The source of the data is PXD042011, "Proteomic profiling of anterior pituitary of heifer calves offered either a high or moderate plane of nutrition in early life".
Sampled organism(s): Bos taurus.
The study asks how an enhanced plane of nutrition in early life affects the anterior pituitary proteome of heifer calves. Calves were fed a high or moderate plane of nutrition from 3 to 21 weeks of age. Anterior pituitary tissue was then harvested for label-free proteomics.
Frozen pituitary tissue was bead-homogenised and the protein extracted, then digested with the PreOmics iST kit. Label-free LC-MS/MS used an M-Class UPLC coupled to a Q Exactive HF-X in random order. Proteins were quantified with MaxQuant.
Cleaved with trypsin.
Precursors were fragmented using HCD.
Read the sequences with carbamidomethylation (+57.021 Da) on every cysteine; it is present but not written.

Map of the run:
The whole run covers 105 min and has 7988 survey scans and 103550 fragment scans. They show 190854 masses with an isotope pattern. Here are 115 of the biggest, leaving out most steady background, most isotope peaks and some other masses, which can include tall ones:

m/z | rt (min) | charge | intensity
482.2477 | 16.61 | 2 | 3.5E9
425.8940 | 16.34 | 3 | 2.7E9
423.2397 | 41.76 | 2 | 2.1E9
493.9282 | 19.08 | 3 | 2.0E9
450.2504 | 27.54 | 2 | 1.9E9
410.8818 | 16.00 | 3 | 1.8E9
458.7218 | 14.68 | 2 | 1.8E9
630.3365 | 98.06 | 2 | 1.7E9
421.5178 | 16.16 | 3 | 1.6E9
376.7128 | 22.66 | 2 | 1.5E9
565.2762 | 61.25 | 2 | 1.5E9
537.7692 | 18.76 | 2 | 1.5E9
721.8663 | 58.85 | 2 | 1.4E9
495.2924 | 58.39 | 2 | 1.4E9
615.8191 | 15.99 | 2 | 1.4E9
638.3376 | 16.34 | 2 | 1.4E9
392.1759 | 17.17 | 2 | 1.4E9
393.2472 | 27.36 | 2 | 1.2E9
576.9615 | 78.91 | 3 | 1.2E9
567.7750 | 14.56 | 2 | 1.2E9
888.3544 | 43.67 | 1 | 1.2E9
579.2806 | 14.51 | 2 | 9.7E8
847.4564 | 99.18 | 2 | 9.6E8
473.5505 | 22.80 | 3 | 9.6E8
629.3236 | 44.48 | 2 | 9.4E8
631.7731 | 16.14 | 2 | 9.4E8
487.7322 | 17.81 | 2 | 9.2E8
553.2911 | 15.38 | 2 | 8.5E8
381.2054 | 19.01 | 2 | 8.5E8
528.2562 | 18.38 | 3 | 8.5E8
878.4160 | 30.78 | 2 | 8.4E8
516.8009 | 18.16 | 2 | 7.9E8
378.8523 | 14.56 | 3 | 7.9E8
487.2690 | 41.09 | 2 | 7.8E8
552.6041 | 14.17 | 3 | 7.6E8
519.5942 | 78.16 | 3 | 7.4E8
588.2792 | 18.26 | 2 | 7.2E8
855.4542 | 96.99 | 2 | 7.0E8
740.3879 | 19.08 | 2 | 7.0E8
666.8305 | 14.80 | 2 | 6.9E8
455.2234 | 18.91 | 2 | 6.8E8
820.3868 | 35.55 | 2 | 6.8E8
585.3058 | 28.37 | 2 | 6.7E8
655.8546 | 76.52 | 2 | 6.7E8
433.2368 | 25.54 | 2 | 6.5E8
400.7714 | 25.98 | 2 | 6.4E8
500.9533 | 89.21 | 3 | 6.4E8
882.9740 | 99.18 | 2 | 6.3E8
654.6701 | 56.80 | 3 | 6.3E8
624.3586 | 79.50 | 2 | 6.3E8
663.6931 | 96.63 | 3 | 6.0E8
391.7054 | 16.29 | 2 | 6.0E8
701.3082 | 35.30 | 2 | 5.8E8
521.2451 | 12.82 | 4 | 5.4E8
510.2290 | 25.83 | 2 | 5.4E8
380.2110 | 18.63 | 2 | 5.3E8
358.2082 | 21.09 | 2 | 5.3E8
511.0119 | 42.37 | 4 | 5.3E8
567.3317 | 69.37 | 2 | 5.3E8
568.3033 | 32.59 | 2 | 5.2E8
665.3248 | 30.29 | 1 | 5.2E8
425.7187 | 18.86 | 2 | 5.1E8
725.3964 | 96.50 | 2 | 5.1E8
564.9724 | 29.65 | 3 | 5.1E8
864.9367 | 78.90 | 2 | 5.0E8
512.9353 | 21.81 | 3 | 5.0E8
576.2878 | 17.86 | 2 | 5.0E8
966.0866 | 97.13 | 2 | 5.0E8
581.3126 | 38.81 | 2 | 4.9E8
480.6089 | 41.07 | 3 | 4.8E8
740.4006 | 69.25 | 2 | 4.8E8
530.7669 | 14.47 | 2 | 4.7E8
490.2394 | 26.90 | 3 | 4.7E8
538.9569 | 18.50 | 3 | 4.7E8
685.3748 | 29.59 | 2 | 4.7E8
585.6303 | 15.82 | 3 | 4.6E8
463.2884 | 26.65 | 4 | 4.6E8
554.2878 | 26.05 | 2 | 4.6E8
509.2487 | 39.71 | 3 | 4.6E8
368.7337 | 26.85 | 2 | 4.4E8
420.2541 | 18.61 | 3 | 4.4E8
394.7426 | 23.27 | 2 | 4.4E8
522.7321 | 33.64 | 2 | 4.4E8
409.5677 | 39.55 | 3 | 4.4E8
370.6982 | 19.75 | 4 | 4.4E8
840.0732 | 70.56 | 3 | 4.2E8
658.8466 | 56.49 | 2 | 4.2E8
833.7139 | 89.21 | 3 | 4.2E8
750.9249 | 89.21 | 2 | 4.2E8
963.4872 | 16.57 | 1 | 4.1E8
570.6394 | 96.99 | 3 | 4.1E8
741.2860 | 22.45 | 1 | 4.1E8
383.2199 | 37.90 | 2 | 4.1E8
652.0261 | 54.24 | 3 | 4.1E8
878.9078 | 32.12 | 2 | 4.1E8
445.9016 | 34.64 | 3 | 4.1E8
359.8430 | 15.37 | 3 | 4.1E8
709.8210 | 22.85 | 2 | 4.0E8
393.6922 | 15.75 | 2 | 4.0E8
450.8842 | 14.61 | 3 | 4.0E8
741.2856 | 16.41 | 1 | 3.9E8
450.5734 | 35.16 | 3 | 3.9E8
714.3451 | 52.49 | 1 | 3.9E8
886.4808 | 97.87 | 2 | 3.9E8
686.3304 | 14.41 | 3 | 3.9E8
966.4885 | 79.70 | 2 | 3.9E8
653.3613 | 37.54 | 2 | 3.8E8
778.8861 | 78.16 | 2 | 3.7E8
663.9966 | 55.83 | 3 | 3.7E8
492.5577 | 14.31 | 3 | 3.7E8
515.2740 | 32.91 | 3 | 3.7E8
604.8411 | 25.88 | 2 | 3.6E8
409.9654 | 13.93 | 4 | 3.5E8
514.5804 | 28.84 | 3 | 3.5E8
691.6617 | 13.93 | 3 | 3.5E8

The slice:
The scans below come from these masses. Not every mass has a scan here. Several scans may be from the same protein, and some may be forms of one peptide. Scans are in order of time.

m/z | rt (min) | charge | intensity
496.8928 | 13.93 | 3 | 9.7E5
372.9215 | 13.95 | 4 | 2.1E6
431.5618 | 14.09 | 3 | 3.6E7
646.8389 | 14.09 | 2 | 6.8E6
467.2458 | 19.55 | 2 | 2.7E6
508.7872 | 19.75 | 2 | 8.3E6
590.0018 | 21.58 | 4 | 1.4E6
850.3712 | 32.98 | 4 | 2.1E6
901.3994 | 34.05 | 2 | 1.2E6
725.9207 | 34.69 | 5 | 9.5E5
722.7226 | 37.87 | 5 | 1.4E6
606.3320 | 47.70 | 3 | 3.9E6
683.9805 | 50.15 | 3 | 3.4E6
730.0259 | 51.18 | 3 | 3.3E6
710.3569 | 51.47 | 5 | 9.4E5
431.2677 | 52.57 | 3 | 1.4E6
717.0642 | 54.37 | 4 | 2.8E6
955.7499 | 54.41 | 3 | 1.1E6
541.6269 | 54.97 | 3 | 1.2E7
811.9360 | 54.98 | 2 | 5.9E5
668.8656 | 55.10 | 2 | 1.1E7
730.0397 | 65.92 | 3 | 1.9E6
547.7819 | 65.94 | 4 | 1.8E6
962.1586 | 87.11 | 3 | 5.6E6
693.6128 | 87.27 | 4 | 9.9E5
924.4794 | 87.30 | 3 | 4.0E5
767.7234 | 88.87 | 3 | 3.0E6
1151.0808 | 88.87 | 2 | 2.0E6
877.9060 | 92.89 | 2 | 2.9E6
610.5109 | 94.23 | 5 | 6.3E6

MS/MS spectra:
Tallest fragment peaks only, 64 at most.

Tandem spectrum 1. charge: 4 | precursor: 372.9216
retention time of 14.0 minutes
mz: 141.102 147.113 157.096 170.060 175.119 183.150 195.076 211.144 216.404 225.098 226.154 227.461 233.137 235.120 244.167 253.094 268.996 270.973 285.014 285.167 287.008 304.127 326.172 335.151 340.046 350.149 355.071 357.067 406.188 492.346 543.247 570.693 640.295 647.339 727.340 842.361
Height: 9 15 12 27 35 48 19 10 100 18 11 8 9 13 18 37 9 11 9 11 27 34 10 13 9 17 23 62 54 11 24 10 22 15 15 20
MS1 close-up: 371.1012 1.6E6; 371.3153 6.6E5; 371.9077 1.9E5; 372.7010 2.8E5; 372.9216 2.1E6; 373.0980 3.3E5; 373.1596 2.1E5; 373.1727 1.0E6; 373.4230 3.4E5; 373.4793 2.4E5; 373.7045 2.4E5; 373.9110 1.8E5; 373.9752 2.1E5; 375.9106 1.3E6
Matched peaks: 175.119 y1 +R, 335.151 y2 +C, 406.188 y3 +A, 543.247 y4 +H, 640.295 y5 +P, 727.340 y6 +S, 842.361 y7 +D, 157.096 a2, 326.172 int PLD, 350.149 int PDH
Interpretation: SPDHPLDSPHACR
Probability correct: 99%
Protein: Laminin subunit alpha-5 (LAMA5, A0A3Q1MA79)

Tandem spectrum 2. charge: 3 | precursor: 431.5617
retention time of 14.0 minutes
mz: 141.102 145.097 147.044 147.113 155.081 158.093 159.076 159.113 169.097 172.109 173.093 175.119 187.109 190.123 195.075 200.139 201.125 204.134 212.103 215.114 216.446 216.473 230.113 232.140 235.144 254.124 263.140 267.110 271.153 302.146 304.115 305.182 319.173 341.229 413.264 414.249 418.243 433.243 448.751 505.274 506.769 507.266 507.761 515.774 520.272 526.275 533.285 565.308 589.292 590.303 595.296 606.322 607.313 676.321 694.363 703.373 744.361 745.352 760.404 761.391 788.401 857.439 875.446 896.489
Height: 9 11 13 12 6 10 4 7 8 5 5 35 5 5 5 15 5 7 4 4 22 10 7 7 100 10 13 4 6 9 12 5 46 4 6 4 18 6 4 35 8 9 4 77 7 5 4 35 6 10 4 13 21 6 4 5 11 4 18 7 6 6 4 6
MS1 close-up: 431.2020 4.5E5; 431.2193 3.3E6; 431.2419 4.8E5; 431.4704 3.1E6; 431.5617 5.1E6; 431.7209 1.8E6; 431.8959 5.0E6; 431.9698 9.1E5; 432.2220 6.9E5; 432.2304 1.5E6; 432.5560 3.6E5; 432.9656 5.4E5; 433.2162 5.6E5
Matched peaks: 175.119 y1 +R, 232.140 y2 +G, 319.173 y3 +S, 418.243 y4 +V, 505.274 y5 +S, 606.322 y6 +T, 703.373 y7 +P, 760.404 y8 +G, 515.774 y10++ +NR, 565.308 y11++ +V, 263.140 b2 +YV, 533.285 b4 +NR, 590.303 b5 +G, 788.401 b7 +PT, 875.446 b8 +S, 158.093 y1-NH3, 215.114 y2-NH3, 302.146 y3-NH3, 589.292 y6-NH3, 506.769 y10-H2O++, 507.266 y10-NH3++, 857.439 b8-H2O, 235.144 a2, 155.081 int GP, 159.113 int SV-CO, 169.097 int SV-H2O, 187.109 int SV, 271.153 int NR
Interpretation: YVNRGPTSVSGR
Probability correct: 99%
Protein: Laminin subunit alpha-5 (LAMA5, A0A3Q1MA79)
Likely interfering peptide: ATQAHENIIHSSGATGK, 4+, precursor 431.22. Ions: 147.113 y1, 173.093 b2, 204.134 y2, 305.182 y3, 433.243 y5, 520.272 y6, 744.361 y8

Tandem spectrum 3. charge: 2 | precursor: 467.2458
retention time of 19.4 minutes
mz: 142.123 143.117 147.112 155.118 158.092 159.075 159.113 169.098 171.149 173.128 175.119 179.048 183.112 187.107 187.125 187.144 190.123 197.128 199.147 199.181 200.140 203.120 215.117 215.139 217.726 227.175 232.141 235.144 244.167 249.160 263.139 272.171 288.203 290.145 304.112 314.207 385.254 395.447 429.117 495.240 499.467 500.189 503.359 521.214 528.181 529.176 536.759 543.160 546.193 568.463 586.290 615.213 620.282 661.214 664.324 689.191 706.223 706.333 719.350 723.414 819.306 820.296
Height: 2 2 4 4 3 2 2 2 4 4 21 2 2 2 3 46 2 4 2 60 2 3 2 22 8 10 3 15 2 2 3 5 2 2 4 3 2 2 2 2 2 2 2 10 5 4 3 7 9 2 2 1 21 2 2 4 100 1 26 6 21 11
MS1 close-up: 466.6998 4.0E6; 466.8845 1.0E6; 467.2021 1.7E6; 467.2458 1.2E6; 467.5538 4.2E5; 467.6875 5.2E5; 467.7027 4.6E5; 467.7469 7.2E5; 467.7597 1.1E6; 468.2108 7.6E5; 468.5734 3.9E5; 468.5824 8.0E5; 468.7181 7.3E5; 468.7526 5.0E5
Matched peaks: 175.119 y1 +R, 232.141 y2 +G, 521.214 y4 +CE, 620.282 y5 +V, 719.350 y6 +V, 215.139 b2 +TL, 314.207 b3 +V, 158.092 y1-NH3, 215.117 y2-NH3, 197.128 b2-H2O, 187.144 a2
Interpretation: TLVVCEGR
Probability correct: 98%
Protein: Laminin subunit alpha-5 (LAMA5, A0A3Q1MA79)

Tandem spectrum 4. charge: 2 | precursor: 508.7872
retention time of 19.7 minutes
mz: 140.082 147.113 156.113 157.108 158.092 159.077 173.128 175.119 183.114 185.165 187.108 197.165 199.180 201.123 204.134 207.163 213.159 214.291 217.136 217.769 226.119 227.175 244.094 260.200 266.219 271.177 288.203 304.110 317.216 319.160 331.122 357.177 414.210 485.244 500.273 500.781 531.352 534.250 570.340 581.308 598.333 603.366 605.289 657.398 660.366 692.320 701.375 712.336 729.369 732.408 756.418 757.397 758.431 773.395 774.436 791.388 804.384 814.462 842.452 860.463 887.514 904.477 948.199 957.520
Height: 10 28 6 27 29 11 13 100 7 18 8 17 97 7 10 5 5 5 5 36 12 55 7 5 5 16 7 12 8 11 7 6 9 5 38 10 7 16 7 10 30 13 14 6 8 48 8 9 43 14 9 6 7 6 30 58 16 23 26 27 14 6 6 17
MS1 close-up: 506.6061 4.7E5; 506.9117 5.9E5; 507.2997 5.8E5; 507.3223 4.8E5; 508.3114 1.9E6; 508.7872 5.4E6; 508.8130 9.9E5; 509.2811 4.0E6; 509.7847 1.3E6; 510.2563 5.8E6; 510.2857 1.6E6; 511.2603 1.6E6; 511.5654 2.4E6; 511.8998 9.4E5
Matched peaks: 175.119 y1 +R, 288.203 y2 +L, 603.366 y5 +ALM, 732.408 y6 +E, 860.463 y7 +Q, 414.210 b3 +RQE, 485.244 b4 +A, 598.333 b5 +L, 729.369 b6 +M, 842.452 b7 +L, 157.108 y1-H2O, 158.092 y1-NH3, 271.177 y2-NH3, 581.308 b5-NH3, 712.336 b6-NH3, 570.340 a5, 701.375 a6, 814.462 a7, 500.273 parent-NH3++
Interpretation: RQEALMLR
Probability correct: 99%
Protein: Laminin subunit alpha-5 (LAMA5, A0A3Q1MA79)

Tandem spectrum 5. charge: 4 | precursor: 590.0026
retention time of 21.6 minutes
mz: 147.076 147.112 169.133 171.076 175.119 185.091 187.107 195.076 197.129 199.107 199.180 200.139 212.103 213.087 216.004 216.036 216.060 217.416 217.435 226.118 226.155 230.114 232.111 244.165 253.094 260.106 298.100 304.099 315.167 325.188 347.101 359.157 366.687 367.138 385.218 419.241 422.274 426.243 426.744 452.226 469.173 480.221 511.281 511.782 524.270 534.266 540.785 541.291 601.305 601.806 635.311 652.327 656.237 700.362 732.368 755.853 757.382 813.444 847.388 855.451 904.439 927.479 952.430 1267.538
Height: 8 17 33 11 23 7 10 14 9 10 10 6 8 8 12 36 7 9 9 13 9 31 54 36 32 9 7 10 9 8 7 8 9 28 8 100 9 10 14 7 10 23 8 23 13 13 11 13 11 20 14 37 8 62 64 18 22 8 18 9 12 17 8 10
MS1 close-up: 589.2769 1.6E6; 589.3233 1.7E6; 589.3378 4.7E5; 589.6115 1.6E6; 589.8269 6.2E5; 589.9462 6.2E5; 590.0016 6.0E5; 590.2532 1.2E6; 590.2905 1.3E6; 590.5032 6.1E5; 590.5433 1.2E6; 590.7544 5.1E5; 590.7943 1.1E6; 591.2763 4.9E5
Matched peaks: 175.119 y1 +R, 419.241 y3 +PF, 534.266 y4 +D, 635.311 y5 +T, 732.368 y6 +P, 366.687 y6++, 847.388 y7 +D, 260.106 b2 +CV, 469.173 b8++, 656.237 b11++ +VCD, 367.138 b6-H2O++, 232.111 a2, 315.167 int DAK, 347.101 int CDA
Interpretation: CVCHGHADVCDAKDPTDPFR
Probability correct: 90%
Protein: Laminin subunit alpha-5 (LAMA5, A0A3Q1MA79)

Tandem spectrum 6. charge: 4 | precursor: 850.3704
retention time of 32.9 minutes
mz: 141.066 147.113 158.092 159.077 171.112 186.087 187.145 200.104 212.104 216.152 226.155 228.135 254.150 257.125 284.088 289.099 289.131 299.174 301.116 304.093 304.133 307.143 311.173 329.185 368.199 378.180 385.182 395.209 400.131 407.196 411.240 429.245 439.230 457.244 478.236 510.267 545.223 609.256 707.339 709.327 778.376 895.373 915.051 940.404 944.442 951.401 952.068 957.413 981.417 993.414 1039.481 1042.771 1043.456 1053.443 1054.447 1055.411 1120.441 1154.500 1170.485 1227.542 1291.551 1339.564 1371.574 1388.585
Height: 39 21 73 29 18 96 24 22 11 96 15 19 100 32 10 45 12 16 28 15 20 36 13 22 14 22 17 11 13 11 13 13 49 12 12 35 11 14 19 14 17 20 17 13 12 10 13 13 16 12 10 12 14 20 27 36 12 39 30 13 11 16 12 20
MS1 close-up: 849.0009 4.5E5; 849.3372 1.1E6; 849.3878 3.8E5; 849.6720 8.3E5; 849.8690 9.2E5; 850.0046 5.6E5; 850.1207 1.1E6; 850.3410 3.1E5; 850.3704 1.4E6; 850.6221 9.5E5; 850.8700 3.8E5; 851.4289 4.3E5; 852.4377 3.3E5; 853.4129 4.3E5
Matched peaks: 147.113 y1 +K, 307.143 y2 +C, 378.180 y3 +A, 609.256 y5 +CA, 895.373 y8 +GQT, 1055.411 y9 +C, 1291.551 y11 +HV, 1388.585 y12 +P, 1170.485 y20++, 159.077 b2 +GT, 329.185 b4 +LG, 457.244 b6 +GA, 944.442 b10, 1371.574 y12-NH3, 141.066 b2-H2O, 254.150 b3-H2O, 311.173 b4-H2O, 368.199 b5-H2O, 439.230 b6-H2O, 510.267 b7-H2O, 1039.481 b11-H2O, 429.245 a6, 186.087 int GGA, 200.104 int GAA, 228.135 int LGG, 257.125 int GGAA, 299.174 int QLG
Interpretation: GTLGGAAQCQLGNGQCFCKPHVCGQTCAACK via the M+2 peak
Probability correct: 90%
Protein: Laminin subunit alpha-5 (LAMA5, A0A3Q1MA79)

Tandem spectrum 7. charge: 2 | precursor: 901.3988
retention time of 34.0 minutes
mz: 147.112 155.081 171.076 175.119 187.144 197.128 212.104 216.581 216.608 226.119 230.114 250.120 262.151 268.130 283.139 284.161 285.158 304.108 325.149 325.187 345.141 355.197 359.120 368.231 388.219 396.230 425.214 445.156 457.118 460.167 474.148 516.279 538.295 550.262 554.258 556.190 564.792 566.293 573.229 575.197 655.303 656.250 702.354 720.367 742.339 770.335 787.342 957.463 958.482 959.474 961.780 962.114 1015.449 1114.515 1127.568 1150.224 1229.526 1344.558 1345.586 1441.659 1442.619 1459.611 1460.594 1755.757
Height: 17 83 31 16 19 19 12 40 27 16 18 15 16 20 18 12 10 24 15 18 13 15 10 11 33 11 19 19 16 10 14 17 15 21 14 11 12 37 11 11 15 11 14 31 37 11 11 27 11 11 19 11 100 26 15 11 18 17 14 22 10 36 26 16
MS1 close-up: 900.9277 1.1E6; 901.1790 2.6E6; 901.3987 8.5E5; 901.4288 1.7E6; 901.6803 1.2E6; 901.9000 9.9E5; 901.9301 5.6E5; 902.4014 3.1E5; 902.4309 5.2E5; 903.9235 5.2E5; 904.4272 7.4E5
Matched peaks: 175.119 y1 +R, 262.151 y2 +S, 425.214 y3 +Y, 554.258 y4 +E, 655.303 y5 +T, 742.339 y6 +S, 1015.449 y8 +IC, 1114.515 y9 +V, 1229.526 y10 +D, 1344.558 y11 +D, 1459.611 y12 +D, 787.342 b7, 197.128 b2-H2O, 325.187 b3-H2O, 187.144 a2, 345.141 int TQD, 359.120 int QDD, 445.156 int DDDV, 460.167 int TQDD, 474.148 int QDDD
Interpretation: ITQDDDVICSTEYSR
Probability correct: 99%
Protein: Laminin subunit alpha-5 (LAMA5, A0A3Q1MA79)

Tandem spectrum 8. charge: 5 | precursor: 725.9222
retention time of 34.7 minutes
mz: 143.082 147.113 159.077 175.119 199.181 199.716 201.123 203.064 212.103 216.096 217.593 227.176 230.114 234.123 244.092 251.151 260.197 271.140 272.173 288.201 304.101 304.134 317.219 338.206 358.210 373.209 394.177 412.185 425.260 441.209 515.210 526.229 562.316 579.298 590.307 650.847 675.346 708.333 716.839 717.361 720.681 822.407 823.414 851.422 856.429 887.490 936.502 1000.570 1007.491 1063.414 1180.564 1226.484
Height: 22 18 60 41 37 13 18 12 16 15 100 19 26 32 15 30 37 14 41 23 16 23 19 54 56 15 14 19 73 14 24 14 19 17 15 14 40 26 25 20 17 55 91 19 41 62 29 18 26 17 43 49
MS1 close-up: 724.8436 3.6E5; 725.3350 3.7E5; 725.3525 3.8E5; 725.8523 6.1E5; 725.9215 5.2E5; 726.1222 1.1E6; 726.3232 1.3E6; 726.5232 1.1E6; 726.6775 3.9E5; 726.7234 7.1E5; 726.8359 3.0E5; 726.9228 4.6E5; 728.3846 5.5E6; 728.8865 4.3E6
Matched peaks: 175.119 y1 +R, 288.201 y2 +L, 425.260 y3 +H, 562.316 y4 +H, 338.206 y5++ +L, 887.490 y7 +PD, 1000.570 y8 +L, 650.847 y10++ +HY, 856.429 y14++, 159.077 b2 +TG, 230.114 b3 +A, 212.103 b3-H2O, 412.185 int PAQD, 441.209 int PNTQ
Interpretation: TGACM[+15.9949]CRPNTQGSTCSEPAQDHYLPDLHHLR
Probability correct: 90%
Protein: Laminin subunit alpha-5 (LAMA5, A0A3Q1MA79)

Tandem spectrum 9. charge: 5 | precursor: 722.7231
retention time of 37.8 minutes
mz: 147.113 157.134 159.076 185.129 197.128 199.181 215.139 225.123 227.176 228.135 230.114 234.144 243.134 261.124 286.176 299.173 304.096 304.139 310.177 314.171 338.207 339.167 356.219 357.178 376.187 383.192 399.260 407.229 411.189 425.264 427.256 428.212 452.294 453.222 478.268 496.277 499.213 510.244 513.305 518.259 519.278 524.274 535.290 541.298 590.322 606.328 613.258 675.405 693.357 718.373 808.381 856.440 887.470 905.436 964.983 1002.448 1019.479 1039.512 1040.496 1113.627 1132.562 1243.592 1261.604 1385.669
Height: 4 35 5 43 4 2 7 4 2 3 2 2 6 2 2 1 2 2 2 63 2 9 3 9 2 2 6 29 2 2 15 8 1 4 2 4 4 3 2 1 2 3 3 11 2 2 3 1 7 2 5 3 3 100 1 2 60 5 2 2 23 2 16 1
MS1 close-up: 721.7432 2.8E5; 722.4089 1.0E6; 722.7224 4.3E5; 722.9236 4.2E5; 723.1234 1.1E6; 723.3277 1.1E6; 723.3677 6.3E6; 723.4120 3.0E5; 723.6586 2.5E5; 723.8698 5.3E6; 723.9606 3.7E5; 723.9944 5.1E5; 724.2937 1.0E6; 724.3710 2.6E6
Compared with scan 8, the neutral mass is about 16.00 Da lighter. Recurring here: scan 8's b2, b3, y3, y5++, y7 and y14++.
Matched peaks: 425.264 y3 +HLR, 675.405 y5 +LH, 338.207 y5++, 887.470 y7 +PD, 856.440 y14++, 159.076 b2 +TG, 230.114 b3 +A
Interpretation: TGACMCRPNTQGSTCSEPAQDHYLPDLHHLR
Probability correct: 60%
Protein: Laminin subunit alpha-5 (LAMA5, A0A3Q1MA79), if the peptide is right
Likely interfering peptide: AIEINPDSAQPYK, 2+, precursor 723.37. Ions: 147.113 y1, 185.129 b2, 310.177 y2, 314.171 b3, 407.229 y3, 427.256 b4, 535.290 y4, 541.298 b5, 606.328 y5, 693.357 y6, 808.381 y7, 905.436 y8, 1019.479 y9, 1039.512 b10, 1132.562 y10, 1261.604 y11

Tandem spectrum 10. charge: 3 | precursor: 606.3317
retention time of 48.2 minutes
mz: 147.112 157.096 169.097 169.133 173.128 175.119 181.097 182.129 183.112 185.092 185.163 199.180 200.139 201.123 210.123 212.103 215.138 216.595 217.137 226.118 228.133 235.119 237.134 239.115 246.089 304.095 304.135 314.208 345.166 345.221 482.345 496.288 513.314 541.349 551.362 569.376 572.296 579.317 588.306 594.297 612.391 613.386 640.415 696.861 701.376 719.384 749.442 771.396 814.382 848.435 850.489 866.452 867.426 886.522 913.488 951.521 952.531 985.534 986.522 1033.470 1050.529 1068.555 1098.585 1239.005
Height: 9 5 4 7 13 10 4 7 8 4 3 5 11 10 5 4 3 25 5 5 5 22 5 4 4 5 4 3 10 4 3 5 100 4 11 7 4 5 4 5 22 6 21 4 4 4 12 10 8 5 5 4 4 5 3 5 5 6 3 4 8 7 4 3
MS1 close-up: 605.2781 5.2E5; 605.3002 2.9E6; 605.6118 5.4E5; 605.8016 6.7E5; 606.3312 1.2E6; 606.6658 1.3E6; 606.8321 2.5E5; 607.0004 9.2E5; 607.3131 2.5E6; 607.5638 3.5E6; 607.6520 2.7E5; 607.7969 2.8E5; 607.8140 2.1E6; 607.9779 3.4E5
Matched peaks: 175.119 y1 +R, 345.221 y3 +LG, 513.314 y5 +PA, 749.442 y7 +HV, 850.489 y8 +T, 235.119 b2 +HP, 719.384 b7, 866.452 b8 +F, 1068.555 b10 +TT, 496.288 y5-NH3, 345.166 b3-H2O, 848.435 b8-H2O, 1050.529 b10-H2O, 594.297 b11-H2O++, 169.097 int PA, 173.128 int TV-CO, 183.112 int TV-H2O, 201.123 int TV, 226.118 int PQ, 237.134 int HV, 239.115 int TH
Interpretation: HPQGTVVFTTHVPALGR
Probability correct: 99%
Protein: Laminin subunit alpha-5 (LAMA5, A0A3Q1MA79)

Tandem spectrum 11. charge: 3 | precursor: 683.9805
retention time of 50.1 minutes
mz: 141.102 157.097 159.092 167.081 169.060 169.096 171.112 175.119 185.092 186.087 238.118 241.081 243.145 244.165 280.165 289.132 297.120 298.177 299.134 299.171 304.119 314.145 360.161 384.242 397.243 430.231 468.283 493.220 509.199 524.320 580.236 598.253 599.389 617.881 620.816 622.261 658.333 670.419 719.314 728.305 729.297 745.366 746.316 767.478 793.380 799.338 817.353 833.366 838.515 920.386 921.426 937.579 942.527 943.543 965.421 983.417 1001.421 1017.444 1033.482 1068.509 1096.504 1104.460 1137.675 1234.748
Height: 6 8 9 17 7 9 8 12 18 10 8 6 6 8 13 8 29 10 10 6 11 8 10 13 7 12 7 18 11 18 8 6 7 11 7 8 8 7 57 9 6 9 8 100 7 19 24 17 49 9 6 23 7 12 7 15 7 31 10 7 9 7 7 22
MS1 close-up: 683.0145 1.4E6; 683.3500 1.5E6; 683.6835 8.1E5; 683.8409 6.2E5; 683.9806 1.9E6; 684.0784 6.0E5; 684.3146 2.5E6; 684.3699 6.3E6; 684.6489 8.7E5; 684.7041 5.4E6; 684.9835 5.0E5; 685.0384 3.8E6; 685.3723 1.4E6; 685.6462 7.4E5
Matched peaks: 175.119 y1 +R, 493.220 y4 +GCT, 622.261 y5 +E, 719.314 y6 +P, 360.161 y6++, 920.386 y8 +SN, 1017.444 y9 +P, 1104.460 y10 +S, 289.132 b2 +CK, 833.366 b7, 1033.482 b9 +LS, 280.165 int LSP-H2O, 298.177 int LSP, 299.134 int PSN, 658.333 int PGFWGL, 159.092 W immonium
Interpretation: CKPGFWGLSPSNPEGCTR
Probability correct: 99%
Protein: Laminin subunit alpha-5 (LAMA5, A0A3Q1MA79)
Likely interfering peptide: QGQETAMAPSLVAPALNKPK, 3+, precursor 684.37. Ions: 186.087 b2, 244.165 y2, 314.145 b3, 599.389 y5, 746.316 b7, 767.478 y7, 817.353 b8, 838.515 y8, 937.579 y9, 1234.748 y12

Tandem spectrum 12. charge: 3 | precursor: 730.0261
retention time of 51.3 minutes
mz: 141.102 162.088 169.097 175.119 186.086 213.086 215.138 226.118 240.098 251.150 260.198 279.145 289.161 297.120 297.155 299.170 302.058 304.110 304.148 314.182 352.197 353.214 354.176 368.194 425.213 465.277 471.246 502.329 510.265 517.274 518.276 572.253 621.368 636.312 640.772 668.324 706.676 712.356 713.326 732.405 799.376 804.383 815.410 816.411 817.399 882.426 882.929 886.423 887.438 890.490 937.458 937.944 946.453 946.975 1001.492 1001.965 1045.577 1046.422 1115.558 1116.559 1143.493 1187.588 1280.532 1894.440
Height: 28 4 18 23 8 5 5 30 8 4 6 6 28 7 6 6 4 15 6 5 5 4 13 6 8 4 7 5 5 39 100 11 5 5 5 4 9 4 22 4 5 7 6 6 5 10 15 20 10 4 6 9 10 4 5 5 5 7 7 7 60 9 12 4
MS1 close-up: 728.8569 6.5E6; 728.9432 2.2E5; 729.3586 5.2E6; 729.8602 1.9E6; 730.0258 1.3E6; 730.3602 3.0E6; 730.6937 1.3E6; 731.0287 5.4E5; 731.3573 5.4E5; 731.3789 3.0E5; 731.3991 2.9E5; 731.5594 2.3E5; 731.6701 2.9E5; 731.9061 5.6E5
Matched peaks: 175.119 y1 +R, 636.312 y5, 799.376 y6 +Y, 886.423 y7 +S, 1046.422 y8 +C, 1143.493 y9 +P, 572.253 y9++, 1280.532 y10 +H, 640.772 y10++, 804.383 y13++ +LTL, 882.426 y15++ +GV, 946.453 y16++ +Q, 169.097 b2 +AP, 297.155 b3 +Q, 425.213 b4 +Q, 1045.577 b10, 937.458 y16-H2O++, 937.944 y16-NH3++, 1001.492 y17-H2O++, 1001.965 y17-NH3++, 279.145 b3-H2O, 141.102 a2, 352.197 int TLH, 354.176 int PQQ, 510.265 int PQQGV, 882.929 y15++ isotope
Interpretation: APQQGVLTLHPCSYSTLCR
Probability correct: 99%
Protein: Laminin subunit alpha-5 (LAMA5, A0A3Q1MA79)

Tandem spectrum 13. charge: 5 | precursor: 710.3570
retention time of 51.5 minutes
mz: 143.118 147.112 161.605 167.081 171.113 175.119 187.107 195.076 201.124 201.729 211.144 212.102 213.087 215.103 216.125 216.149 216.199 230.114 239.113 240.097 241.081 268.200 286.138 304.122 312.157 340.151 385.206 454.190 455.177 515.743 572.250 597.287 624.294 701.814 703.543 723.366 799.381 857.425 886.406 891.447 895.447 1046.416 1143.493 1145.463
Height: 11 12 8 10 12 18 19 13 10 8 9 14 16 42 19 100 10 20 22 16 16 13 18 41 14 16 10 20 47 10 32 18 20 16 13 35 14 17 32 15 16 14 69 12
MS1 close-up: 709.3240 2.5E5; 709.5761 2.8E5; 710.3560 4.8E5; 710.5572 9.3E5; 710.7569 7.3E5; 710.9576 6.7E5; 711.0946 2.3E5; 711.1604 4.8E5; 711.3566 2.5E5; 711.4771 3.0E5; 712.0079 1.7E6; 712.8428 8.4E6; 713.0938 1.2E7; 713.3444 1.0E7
Against scan 12, this peptide measures about 1359.69 Da heavier. The peaks in common include scan 12's y1, y6, y7, y9 and y9++.
Matched peaks: 175.119 y1 +R, 799.381 y6, 886.406 y7 +S, 1143.493 y9 +PC, 572.250 y9++, 240.097 b2-H2O, 241.081 b2-NH3, 340.151 b3-NH3, 454.190 b4-H2O, 455.177 b4-NH3, 624.294 b6-H2O, 723.366 b7-H2O, 230.114 a2, 286.138 int DVA, 385.206 int VDVA
Interpretation: QEVDVAVHTPQRAPQQGVLTLHPCSYSTLCR
Probability correct: 60%
Protein: Laminin subunit alpha-5 (LAMA5, A0A3Q1MA79), if the peptide is right

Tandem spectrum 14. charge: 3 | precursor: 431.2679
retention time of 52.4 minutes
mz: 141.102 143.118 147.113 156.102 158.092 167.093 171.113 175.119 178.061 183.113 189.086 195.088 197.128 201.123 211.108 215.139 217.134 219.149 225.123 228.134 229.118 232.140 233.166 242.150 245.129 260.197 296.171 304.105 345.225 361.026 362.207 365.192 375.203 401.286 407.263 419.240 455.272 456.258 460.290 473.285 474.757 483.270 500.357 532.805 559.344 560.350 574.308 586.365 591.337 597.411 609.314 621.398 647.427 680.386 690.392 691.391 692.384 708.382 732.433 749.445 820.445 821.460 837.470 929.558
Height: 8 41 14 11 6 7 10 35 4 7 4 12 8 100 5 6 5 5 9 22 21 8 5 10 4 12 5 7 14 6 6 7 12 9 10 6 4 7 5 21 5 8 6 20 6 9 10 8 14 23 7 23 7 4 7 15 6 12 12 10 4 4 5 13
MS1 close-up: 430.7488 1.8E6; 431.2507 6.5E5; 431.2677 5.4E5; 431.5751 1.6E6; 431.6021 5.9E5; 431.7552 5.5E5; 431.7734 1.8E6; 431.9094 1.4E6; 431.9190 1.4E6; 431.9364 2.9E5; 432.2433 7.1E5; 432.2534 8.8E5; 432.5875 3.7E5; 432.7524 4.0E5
Matched peaks: 175.119 y1 +R, 401.286 y3 +LL, 500.357 y4 +V, 597.411 y5 +P, 460.290 y8++ +PPQ, 245.129 b2 +FP, 559.344 b10++, 158.092 y1-NH3, 217.134 a2, 345.225 a3
Interpretation: FPKPPQPVLLR
Probability correct: 99%
Protein: Laminin subunit alpha-5 (LAMA5, A0A3Q1MA79)
Likely interfering peptide: AVGHPFVIQLGR, 3+, precursor 431.92. Ions: 171.113 b2, 228.134 b3, 232.140 y2, 365.192 b4, 473.285 y4, 586.365 y5, 609.314 b6, 708.382 b7, 929.558 y8

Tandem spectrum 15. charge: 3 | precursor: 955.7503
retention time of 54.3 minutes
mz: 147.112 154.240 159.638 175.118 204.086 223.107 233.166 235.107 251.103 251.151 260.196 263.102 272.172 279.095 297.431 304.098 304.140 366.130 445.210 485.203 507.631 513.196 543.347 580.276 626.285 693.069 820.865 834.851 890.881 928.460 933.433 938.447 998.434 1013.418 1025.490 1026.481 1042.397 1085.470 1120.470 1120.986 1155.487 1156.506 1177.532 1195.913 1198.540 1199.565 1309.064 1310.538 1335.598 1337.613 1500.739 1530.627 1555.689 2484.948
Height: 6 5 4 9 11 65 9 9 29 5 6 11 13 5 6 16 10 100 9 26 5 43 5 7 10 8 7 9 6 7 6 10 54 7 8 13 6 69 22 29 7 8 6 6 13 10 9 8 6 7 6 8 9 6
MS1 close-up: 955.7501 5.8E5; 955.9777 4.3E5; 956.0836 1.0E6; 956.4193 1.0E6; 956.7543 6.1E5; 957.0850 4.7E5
Matched peaks: 175.118 y1 +R, 998.434 y9, 1085.470 y10 +S, 1198.540 y11 +I, 1335.598 y12 +H, 1555.689 y14 +GY, 1120.470 y20++, 251.103 b2 +SY, 366.130 b3 +D, 513.196 b4 +F, 626.285 b5 +I, 1310.538 b11, 1530.627 b13 +GY, 890.881 b15++ +HI, 1155.487 b10-H2O, 223.107 a2, 485.203 a4, 235.107 int DF-CO, 251.151 int HI, 263.102 int DF, 279.095 int YD
Interpretation: SYDFISQCATHGYHISPSSSSAFCR
Probability correct: 90%
Protein: Laminin subunit alpha-5 (LAMA5, A0A3Q1MA79)

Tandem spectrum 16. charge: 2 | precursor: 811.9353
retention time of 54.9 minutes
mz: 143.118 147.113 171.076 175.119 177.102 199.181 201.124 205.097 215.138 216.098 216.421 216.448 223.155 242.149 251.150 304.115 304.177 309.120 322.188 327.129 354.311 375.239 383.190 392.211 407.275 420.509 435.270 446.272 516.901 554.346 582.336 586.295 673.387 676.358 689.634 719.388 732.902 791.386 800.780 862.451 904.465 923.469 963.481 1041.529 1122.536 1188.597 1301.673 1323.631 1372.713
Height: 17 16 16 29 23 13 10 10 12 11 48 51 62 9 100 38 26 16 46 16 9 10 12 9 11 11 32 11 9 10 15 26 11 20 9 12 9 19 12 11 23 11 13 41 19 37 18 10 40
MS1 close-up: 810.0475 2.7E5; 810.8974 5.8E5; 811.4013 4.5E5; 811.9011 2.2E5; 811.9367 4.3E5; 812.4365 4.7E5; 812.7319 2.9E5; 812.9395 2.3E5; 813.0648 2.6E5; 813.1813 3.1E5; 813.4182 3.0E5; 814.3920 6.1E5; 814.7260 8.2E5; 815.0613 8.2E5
Matched peaks: 175.119 y1 +R, 375.239 y3 +SI, 446.272 y4 +A, 676.358 y6 +TE, 791.386 y7 +D, 904.465 y8 +L, 1041.529 y9 +H, 1188.597 y10 +F, 1301.673 y11 +I, 1372.713 y12 +A, 251.150 b2 +HL, 322.188 b3 +A, 435.270 b4 +I, 582.336 b5 +F, 719.388 b6 +H, 586.295 y10-NH3++, 304.177 b3-H2O, 223.155 a2, 407.275 a4, 554.346 a5, 201.124 int SI
Interpretation: HLAIFHLDTEASIR
Probability correct: 99%
Protein: Laminin subunit alpha-5 (LAMA5, A0A3Q1MA79)

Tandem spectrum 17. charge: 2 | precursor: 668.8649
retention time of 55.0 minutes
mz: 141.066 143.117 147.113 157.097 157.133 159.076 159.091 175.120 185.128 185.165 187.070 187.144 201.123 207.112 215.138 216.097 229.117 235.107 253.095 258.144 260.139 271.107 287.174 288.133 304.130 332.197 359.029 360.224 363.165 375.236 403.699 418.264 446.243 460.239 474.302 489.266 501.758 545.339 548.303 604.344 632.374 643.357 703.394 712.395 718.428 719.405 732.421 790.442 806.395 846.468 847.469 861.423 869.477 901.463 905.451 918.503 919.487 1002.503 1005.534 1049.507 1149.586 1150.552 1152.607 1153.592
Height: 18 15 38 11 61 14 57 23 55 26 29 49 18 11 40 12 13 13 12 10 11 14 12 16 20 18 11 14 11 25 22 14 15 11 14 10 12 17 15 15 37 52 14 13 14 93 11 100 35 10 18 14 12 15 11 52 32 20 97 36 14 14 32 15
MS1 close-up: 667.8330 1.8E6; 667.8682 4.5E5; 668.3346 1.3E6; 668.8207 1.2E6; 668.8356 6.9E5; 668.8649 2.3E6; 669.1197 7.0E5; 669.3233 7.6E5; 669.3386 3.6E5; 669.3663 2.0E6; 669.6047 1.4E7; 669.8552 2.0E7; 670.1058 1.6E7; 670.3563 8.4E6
Matched peaks: 175.120 y1 +R, 375.236 y3 +SL, 474.302 y4 +V, 545.339 y5 +A, 632.374 y6 +S, 719.405 y7 +S, 790.442 y8 +A, 918.503 y9 +Q, 1005.534 y10 +S, 1152.607 y11 +F, 185.128 b2 +AL, 332.197 b3 +F, 901.463 y9-NH3, 157.133 a2, 141.066 int AS-H2O, 159.076 int AS, 201.123 int SL, 207.112 int FS-CO, 216.097 int SQ, 235.107 int FS, 258.144 int SAV, 363.165 int FSQ
Interpretation: ALFSQASSAVSLR
Probability correct: 99%
Protein: Laminin subunit alpha-5 (LAMA5, A0A3Q1MA79)
Likely interfering peptide: WTSTSMPWAAAK, 2+, precursor 668.82. Ions: 147.113 y1, 288.133 b2, 360.224 y4, 643.357 y6, 861.423 y8, 1049.507 y10, 1150.552 y11

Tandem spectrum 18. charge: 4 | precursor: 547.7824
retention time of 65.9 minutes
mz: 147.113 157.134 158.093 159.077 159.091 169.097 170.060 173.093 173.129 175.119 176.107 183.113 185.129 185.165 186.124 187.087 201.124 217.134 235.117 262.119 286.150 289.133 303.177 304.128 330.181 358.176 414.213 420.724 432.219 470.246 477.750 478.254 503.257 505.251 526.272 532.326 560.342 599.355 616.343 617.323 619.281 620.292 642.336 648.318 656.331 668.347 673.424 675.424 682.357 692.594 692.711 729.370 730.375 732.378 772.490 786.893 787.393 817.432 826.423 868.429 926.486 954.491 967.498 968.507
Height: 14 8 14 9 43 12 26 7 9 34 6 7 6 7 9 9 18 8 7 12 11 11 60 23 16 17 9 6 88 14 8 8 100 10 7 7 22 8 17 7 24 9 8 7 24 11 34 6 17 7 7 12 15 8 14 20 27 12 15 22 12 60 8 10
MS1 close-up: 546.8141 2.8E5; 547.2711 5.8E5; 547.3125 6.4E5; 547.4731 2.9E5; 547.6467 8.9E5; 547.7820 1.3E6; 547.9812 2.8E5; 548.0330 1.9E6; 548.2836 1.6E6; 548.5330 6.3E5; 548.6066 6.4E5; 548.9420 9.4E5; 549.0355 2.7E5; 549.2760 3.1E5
Matched peaks: 175.119 y1 +R, 303.177 y3 +GA, 432.219 y4 +E, 503.257 y5 +A, 616.343 y6 +L, 730.375 y7 +N, 470.246 b6, 617.323 b7 +F, 817.432 b9 +SL, 954.491 b10 +H, 477.750 b10++, 526.272 b11++ +P, 656.331 b13++ +PY, 786.893 b15++ +FN, 648.318 b19+++, 158.093 y1-NH3, 286.150 y3-NH3, 414.213 y4-H2O, 157.134 int LA-CO, 173.129 int SL-CO, 183.113 int SL-H2O, 185.129 int LA, 201.124 int SL, 235.117 int HP, 262.119 int FN, 358.176 int PPY, 478.254 b10++ isotope, 787.393 b15++ isotope
Interpretation: RAAGGGFSLHPPYFNLAEGAR
Probability correct: 99%
Protein: Laminin subunit alpha-5 (LAMA5, A0A3Q1MA79)

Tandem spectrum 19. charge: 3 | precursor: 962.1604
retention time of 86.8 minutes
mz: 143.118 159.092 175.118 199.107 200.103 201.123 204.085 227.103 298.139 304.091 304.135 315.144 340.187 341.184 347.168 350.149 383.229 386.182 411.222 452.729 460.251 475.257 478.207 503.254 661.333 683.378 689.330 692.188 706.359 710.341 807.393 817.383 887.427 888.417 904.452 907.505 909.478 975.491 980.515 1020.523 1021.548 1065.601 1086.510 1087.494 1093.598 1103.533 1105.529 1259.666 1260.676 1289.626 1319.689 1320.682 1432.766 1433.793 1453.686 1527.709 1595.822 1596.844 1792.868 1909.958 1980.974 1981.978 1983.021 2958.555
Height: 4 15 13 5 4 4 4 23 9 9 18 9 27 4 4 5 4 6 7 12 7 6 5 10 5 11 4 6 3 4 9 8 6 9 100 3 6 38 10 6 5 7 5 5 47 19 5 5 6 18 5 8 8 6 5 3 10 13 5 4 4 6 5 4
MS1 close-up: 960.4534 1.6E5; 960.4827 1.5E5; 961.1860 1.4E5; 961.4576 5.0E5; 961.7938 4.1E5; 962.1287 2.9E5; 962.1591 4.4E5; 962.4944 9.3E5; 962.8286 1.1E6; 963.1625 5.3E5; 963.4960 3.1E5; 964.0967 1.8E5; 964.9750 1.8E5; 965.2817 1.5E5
Matched peaks: 175.118 y1 +R, 347.168 y3 +GD, 460.251 y4 +L, 710.341 y6 +SY, 807.393 y7 +P, 904.452 y8 +P, 452.729 y8++, 975.491 y9 +A, 1103.533 y10 +Q, 1289.626 y11 +W, 683.378 b6, 909.478 b8 +PE, 980.515 b9 +A, 1093.598 b10 +I, 1319.689 b12 +PE, 1432.766 b13 +L, 1595.822 b14 +Y, 1909.958 b16 +WQ, 887.427 y8-NH3, 1086.510 y10-NH3, 1065.601 a10, 199.107 int PE-CO, 200.103 int QA, 227.103 int PE, 298.139 int PEA, 315.144 int WQ, 340.187 int IPE, 350.149 int YW, 386.182 int WQA, 411.222 int PEAI, 478.207 int YWQ, 689.330 int PELYW, 817.383 int PELYWQ, 159.092 W immonium, 1320.682 b12 isotope
Interpretation: ADLQRVPEAIPELYWQAPPSYLGDR
Probability correct: 99%
Protein: Laminin subunit alpha-5 (LAMA5, A0A3Q1MA79)

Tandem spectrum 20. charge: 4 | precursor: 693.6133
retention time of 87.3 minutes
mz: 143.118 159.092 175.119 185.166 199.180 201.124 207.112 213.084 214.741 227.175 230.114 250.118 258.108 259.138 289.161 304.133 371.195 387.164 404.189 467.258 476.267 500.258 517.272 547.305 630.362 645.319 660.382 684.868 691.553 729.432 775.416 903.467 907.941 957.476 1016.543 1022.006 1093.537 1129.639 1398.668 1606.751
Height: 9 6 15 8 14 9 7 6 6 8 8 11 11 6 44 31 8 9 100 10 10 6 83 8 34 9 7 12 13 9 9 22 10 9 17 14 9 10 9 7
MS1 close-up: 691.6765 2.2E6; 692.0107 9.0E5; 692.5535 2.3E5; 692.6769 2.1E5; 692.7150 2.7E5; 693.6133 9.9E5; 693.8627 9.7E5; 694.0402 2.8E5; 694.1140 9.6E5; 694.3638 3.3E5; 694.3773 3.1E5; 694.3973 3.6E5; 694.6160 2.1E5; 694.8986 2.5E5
Matched peaks: 175.119 y1 +R, 289.161 y3 +GG, 404.189 y4 +N[+0.9840], 517.272 y5 +I, 259.138 y5++, 630.362 y6 +L, 729.432 y7 +V, 1093.537 b9, 1398.668 b12 +PAH, 907.941 b16++, 957.476 b17++ +V, 1022.006 b18++ +E, 387.164 y4-NH3, 207.112 a2, 199.180 int LL-CO, 227.175 int LL, 645.319 int PTFAVE
Interpretation: YAFLLHGYQPAHPTFAVEVLIN[+0.9840]GGR
Probability correct: 90%
Protein: Laminin subunit alpha-5 (LAMA5, A0A3Q1MA79)

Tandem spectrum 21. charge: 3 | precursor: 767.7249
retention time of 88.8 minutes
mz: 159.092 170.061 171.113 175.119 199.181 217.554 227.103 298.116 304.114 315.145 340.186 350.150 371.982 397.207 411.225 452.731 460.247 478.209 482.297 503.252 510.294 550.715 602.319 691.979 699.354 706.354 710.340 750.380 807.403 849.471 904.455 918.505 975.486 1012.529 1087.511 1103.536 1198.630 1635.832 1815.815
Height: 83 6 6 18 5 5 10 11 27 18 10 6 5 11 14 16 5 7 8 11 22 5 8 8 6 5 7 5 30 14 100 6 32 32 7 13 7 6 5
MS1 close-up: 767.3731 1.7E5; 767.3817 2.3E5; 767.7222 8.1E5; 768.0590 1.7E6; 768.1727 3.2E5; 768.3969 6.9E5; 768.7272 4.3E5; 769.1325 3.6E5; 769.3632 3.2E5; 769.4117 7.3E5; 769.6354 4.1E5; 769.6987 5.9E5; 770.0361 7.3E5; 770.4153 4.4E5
Against scan 19, the neutral mass is about 583.31 Da lighter. Recurring here: scan 19's y1, y4, y6, y7, y8, y8++, y9 and y10. Moved by the same mass: scan 19's b9 to 397.207 (b4 here), b10 to 510.294 (b5 here), b13 to 849.471 (b8 here), b14 to 1012.529 (b9 here).
Matched peaks: 175.119 y1 +R, 460.247 y4 +LGD, 710.340 y6 +SY, 807.403 y7 +P, 904.455 y8 +P, 452.731 y8++, 975.486 y9 +A, 1103.536 y10 +Q, 397.207 b4, 510.294 b5 +I, 849.471 b8 +PEL, 1012.529 b9 +Y, 1198.630 b10 +W, 482.297 a5, 171.113 int LG, 227.103 int PE, 315.145 int WQ, 340.186 int IPE, 350.150 int YW, 411.225 int PEAI, 478.209 int YWQ, 503.252 int PELY, 159.092 W immonium
Interpretation: VPEAIPELYWQAPPSYLGDR
Probability correct: 99%
Protein: Laminin subunit alpha-5 (LAMA5, A0A3Q1MA79)

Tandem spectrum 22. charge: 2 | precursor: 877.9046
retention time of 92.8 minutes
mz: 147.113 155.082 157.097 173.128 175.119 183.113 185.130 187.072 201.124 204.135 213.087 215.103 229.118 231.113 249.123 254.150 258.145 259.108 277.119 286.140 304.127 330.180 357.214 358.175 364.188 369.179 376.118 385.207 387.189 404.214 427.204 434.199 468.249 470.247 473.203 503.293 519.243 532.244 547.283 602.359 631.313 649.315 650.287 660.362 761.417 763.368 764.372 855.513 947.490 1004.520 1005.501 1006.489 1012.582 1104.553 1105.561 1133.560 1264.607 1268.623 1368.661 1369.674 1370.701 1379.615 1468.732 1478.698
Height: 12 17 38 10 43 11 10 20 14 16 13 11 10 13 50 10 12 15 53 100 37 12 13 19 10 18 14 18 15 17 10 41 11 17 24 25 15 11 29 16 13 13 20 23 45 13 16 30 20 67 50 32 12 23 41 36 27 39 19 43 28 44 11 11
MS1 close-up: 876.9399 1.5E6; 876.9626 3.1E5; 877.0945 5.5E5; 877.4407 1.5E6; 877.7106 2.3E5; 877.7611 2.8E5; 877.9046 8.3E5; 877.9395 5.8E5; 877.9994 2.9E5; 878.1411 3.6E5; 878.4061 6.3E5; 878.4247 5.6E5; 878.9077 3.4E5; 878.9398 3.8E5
Matched peaks: 175.119 y1 +R, 434.199 y4 +SGD, 547.283 y5 +L, 660.362 y6 +L, 761.417 y7 +T, 947.490 y8 +W, 1004.520 y9 +G, 1133.560 y10 +E, 1264.607 y11 +M, 1379.615 y12 +D, 1478.698 y13 +V, 277.119 b2 +EF, 259.108 b2-H2O, 358.175 b3-H2O, 473.203 b4-H2O, 249.123 a2, 258.145 int LSG, 376.118 int DME
Interpretation: EFVDMEGWTLLSGDR
Probability correct: 99%
Protein: Laminin subunit alpha-5 (LAMA5, A0A3Q1MA79)
Likely interfering peptide: VGEVTYVELLMDAEGK, 2+, precursor 876.94. Ions: 147.113 y1, 157.097 b2, 204.135 y2, 286.140 b3, 385.207 b4, 404.214 y4, 519.243 y5, 650.287 y6, 763.368 y7

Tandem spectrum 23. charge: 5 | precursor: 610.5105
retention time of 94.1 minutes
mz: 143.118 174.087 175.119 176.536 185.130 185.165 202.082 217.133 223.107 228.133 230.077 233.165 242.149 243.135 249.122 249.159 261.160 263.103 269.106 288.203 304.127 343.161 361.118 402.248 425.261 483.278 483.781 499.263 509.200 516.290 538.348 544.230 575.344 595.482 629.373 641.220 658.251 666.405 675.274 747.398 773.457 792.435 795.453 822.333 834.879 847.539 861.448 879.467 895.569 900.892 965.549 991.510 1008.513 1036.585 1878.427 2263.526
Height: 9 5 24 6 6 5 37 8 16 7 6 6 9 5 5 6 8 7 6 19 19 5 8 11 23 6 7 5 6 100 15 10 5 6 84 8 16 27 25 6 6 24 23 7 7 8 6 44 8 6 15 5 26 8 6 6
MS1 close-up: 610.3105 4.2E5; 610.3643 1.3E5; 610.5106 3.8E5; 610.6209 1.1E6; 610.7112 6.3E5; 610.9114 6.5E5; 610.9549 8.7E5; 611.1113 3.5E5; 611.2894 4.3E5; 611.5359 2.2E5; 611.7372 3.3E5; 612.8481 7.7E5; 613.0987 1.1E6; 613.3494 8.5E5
Matched peaks: 175.119 y1 +R, 288.203 y2 +I, 425.261 y3 +H, 538.348 y4 +L, 666.405 y5 +Q, 795.453 y6 +E, 965.549 y8 +GL, 483.278 y8++, 1036.585 y9 +A, 575.344 y10++ +L, 269.106 b2 +HM, 834.879 b14++, 261.160 y4-NH3++, 747.398 y13-NH3++, 242.149 int LAG, 483.781 y8++ isotope
Interpretation: HMETHSTVSREELMMVLAGLEQLHIR via the M+1 peak
Probability correct: 90%
Protein: Laminin subunit alpha-5 (LAMA5, A0A3Q1MA79)

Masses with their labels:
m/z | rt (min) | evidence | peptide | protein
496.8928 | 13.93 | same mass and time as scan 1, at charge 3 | SPDHPLDSPHACR | LAMA5
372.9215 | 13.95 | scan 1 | SPDHPLDSPHACR | LAMA5
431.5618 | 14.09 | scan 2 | YVNRGPTSVSGR | LAMA5
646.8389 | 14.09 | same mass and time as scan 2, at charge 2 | YVNRGPTSVSGR | LAMA5
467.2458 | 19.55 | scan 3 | TLVVCEGR | LAMA5
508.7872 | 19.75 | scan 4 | RQEALMLR | LAMA5
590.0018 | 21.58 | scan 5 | CVCHGHADVCDAKDPTDPFR | LAMA5
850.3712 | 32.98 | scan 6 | GTLGGAAQCQLGNGQCFCKPHVCGQTCAACK via the M+2 peak | LAMA5
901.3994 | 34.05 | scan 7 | ITQDDDVICSTEYSR | LAMA5
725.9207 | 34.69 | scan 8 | TGACM[+15.9949]CRPNTQGSTCSEPAQDHYLPDLHHLR | LAMA5
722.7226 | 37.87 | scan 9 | TGACMCRPNTQGSTCSEPAQDHYLPDLHHLR (uncertain) | LAMA5, if the peptide is right
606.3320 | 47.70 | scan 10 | HPQGTVVFTTHVPALGR | LAMA5
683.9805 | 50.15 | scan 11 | CKPGFWGLSPSNPEGCTR | LAMA5
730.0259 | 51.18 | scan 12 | APQQGVLTLHPCSYSTLCR | LAMA5
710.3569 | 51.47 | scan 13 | QEVDVAVHTPQRAPQQGVLTLHPCSYSTLCR (uncertain) | LAMA5, if the peptide is right
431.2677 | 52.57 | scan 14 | FPKPPQPVLLR | LAMA5
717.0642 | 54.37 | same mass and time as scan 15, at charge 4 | SYDFISQCATHGYHISPSSSSAFCR | LAMA5
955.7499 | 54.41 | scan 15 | SYDFISQCATHGYHISPSSSSAFCR | LAMA5
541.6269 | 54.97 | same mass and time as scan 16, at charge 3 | HLAIFHLDTEASIR | LAMA5
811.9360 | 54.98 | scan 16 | HLAIFHLDTEASIR | LAMA5
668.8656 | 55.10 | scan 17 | ALFSQASSAVSLR | LAMA5
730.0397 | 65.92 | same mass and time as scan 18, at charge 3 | RAAGGGFSLHPPYFNLAEGAR | LAMA5
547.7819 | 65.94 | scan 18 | RAAGGGFSLHPPYFNLAEGAR | LAMA5
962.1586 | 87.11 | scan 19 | ADLQRVPEAIPELYWQAPPSYLGDR | LAMA5
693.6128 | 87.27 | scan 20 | YAFLLHGYQPAHPTFAVEVLIN[+0.9840]GGR | LAMA5
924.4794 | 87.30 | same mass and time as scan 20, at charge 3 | YAFLLHGYQPAHPTFAVEVLIN[+0.9840]GGR | LAMA5
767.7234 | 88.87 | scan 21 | VPEAIPELYWQAPPSYLGDR | LAMA5
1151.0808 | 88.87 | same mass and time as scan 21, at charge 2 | VPEAIPELYWQAPPSYLGDR | LAMA5
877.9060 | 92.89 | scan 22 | EFVDMEGWTLLSGDR | LAMA5
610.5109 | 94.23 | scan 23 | HMETHSTVSREELMMVLAGLEQLHIR via the M+1 peak | LAMA5

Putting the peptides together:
- Scans 1, 2, 3, 4, 5, 6, 7, 8, 10, 11, 12, 14, 15, 16, 17, 18, 19, 20, 21, 22 and 23: 21 peptides of Laminin subunit alpha-5 (LAMA5, A0A3Q1MA79). These scans cover residues 31-51, 201-215, 294-313, 409-421, 753-770, 777-807, 840-870, 929-940, 1129-1147, 1156-1169, 1220-1230, 1277-1318, 1337-1344, 1392-1416, 1641-1655, 1662-1694 and 1761-1799 of its 3686 residues. Scans 9 and 13 may belong here too.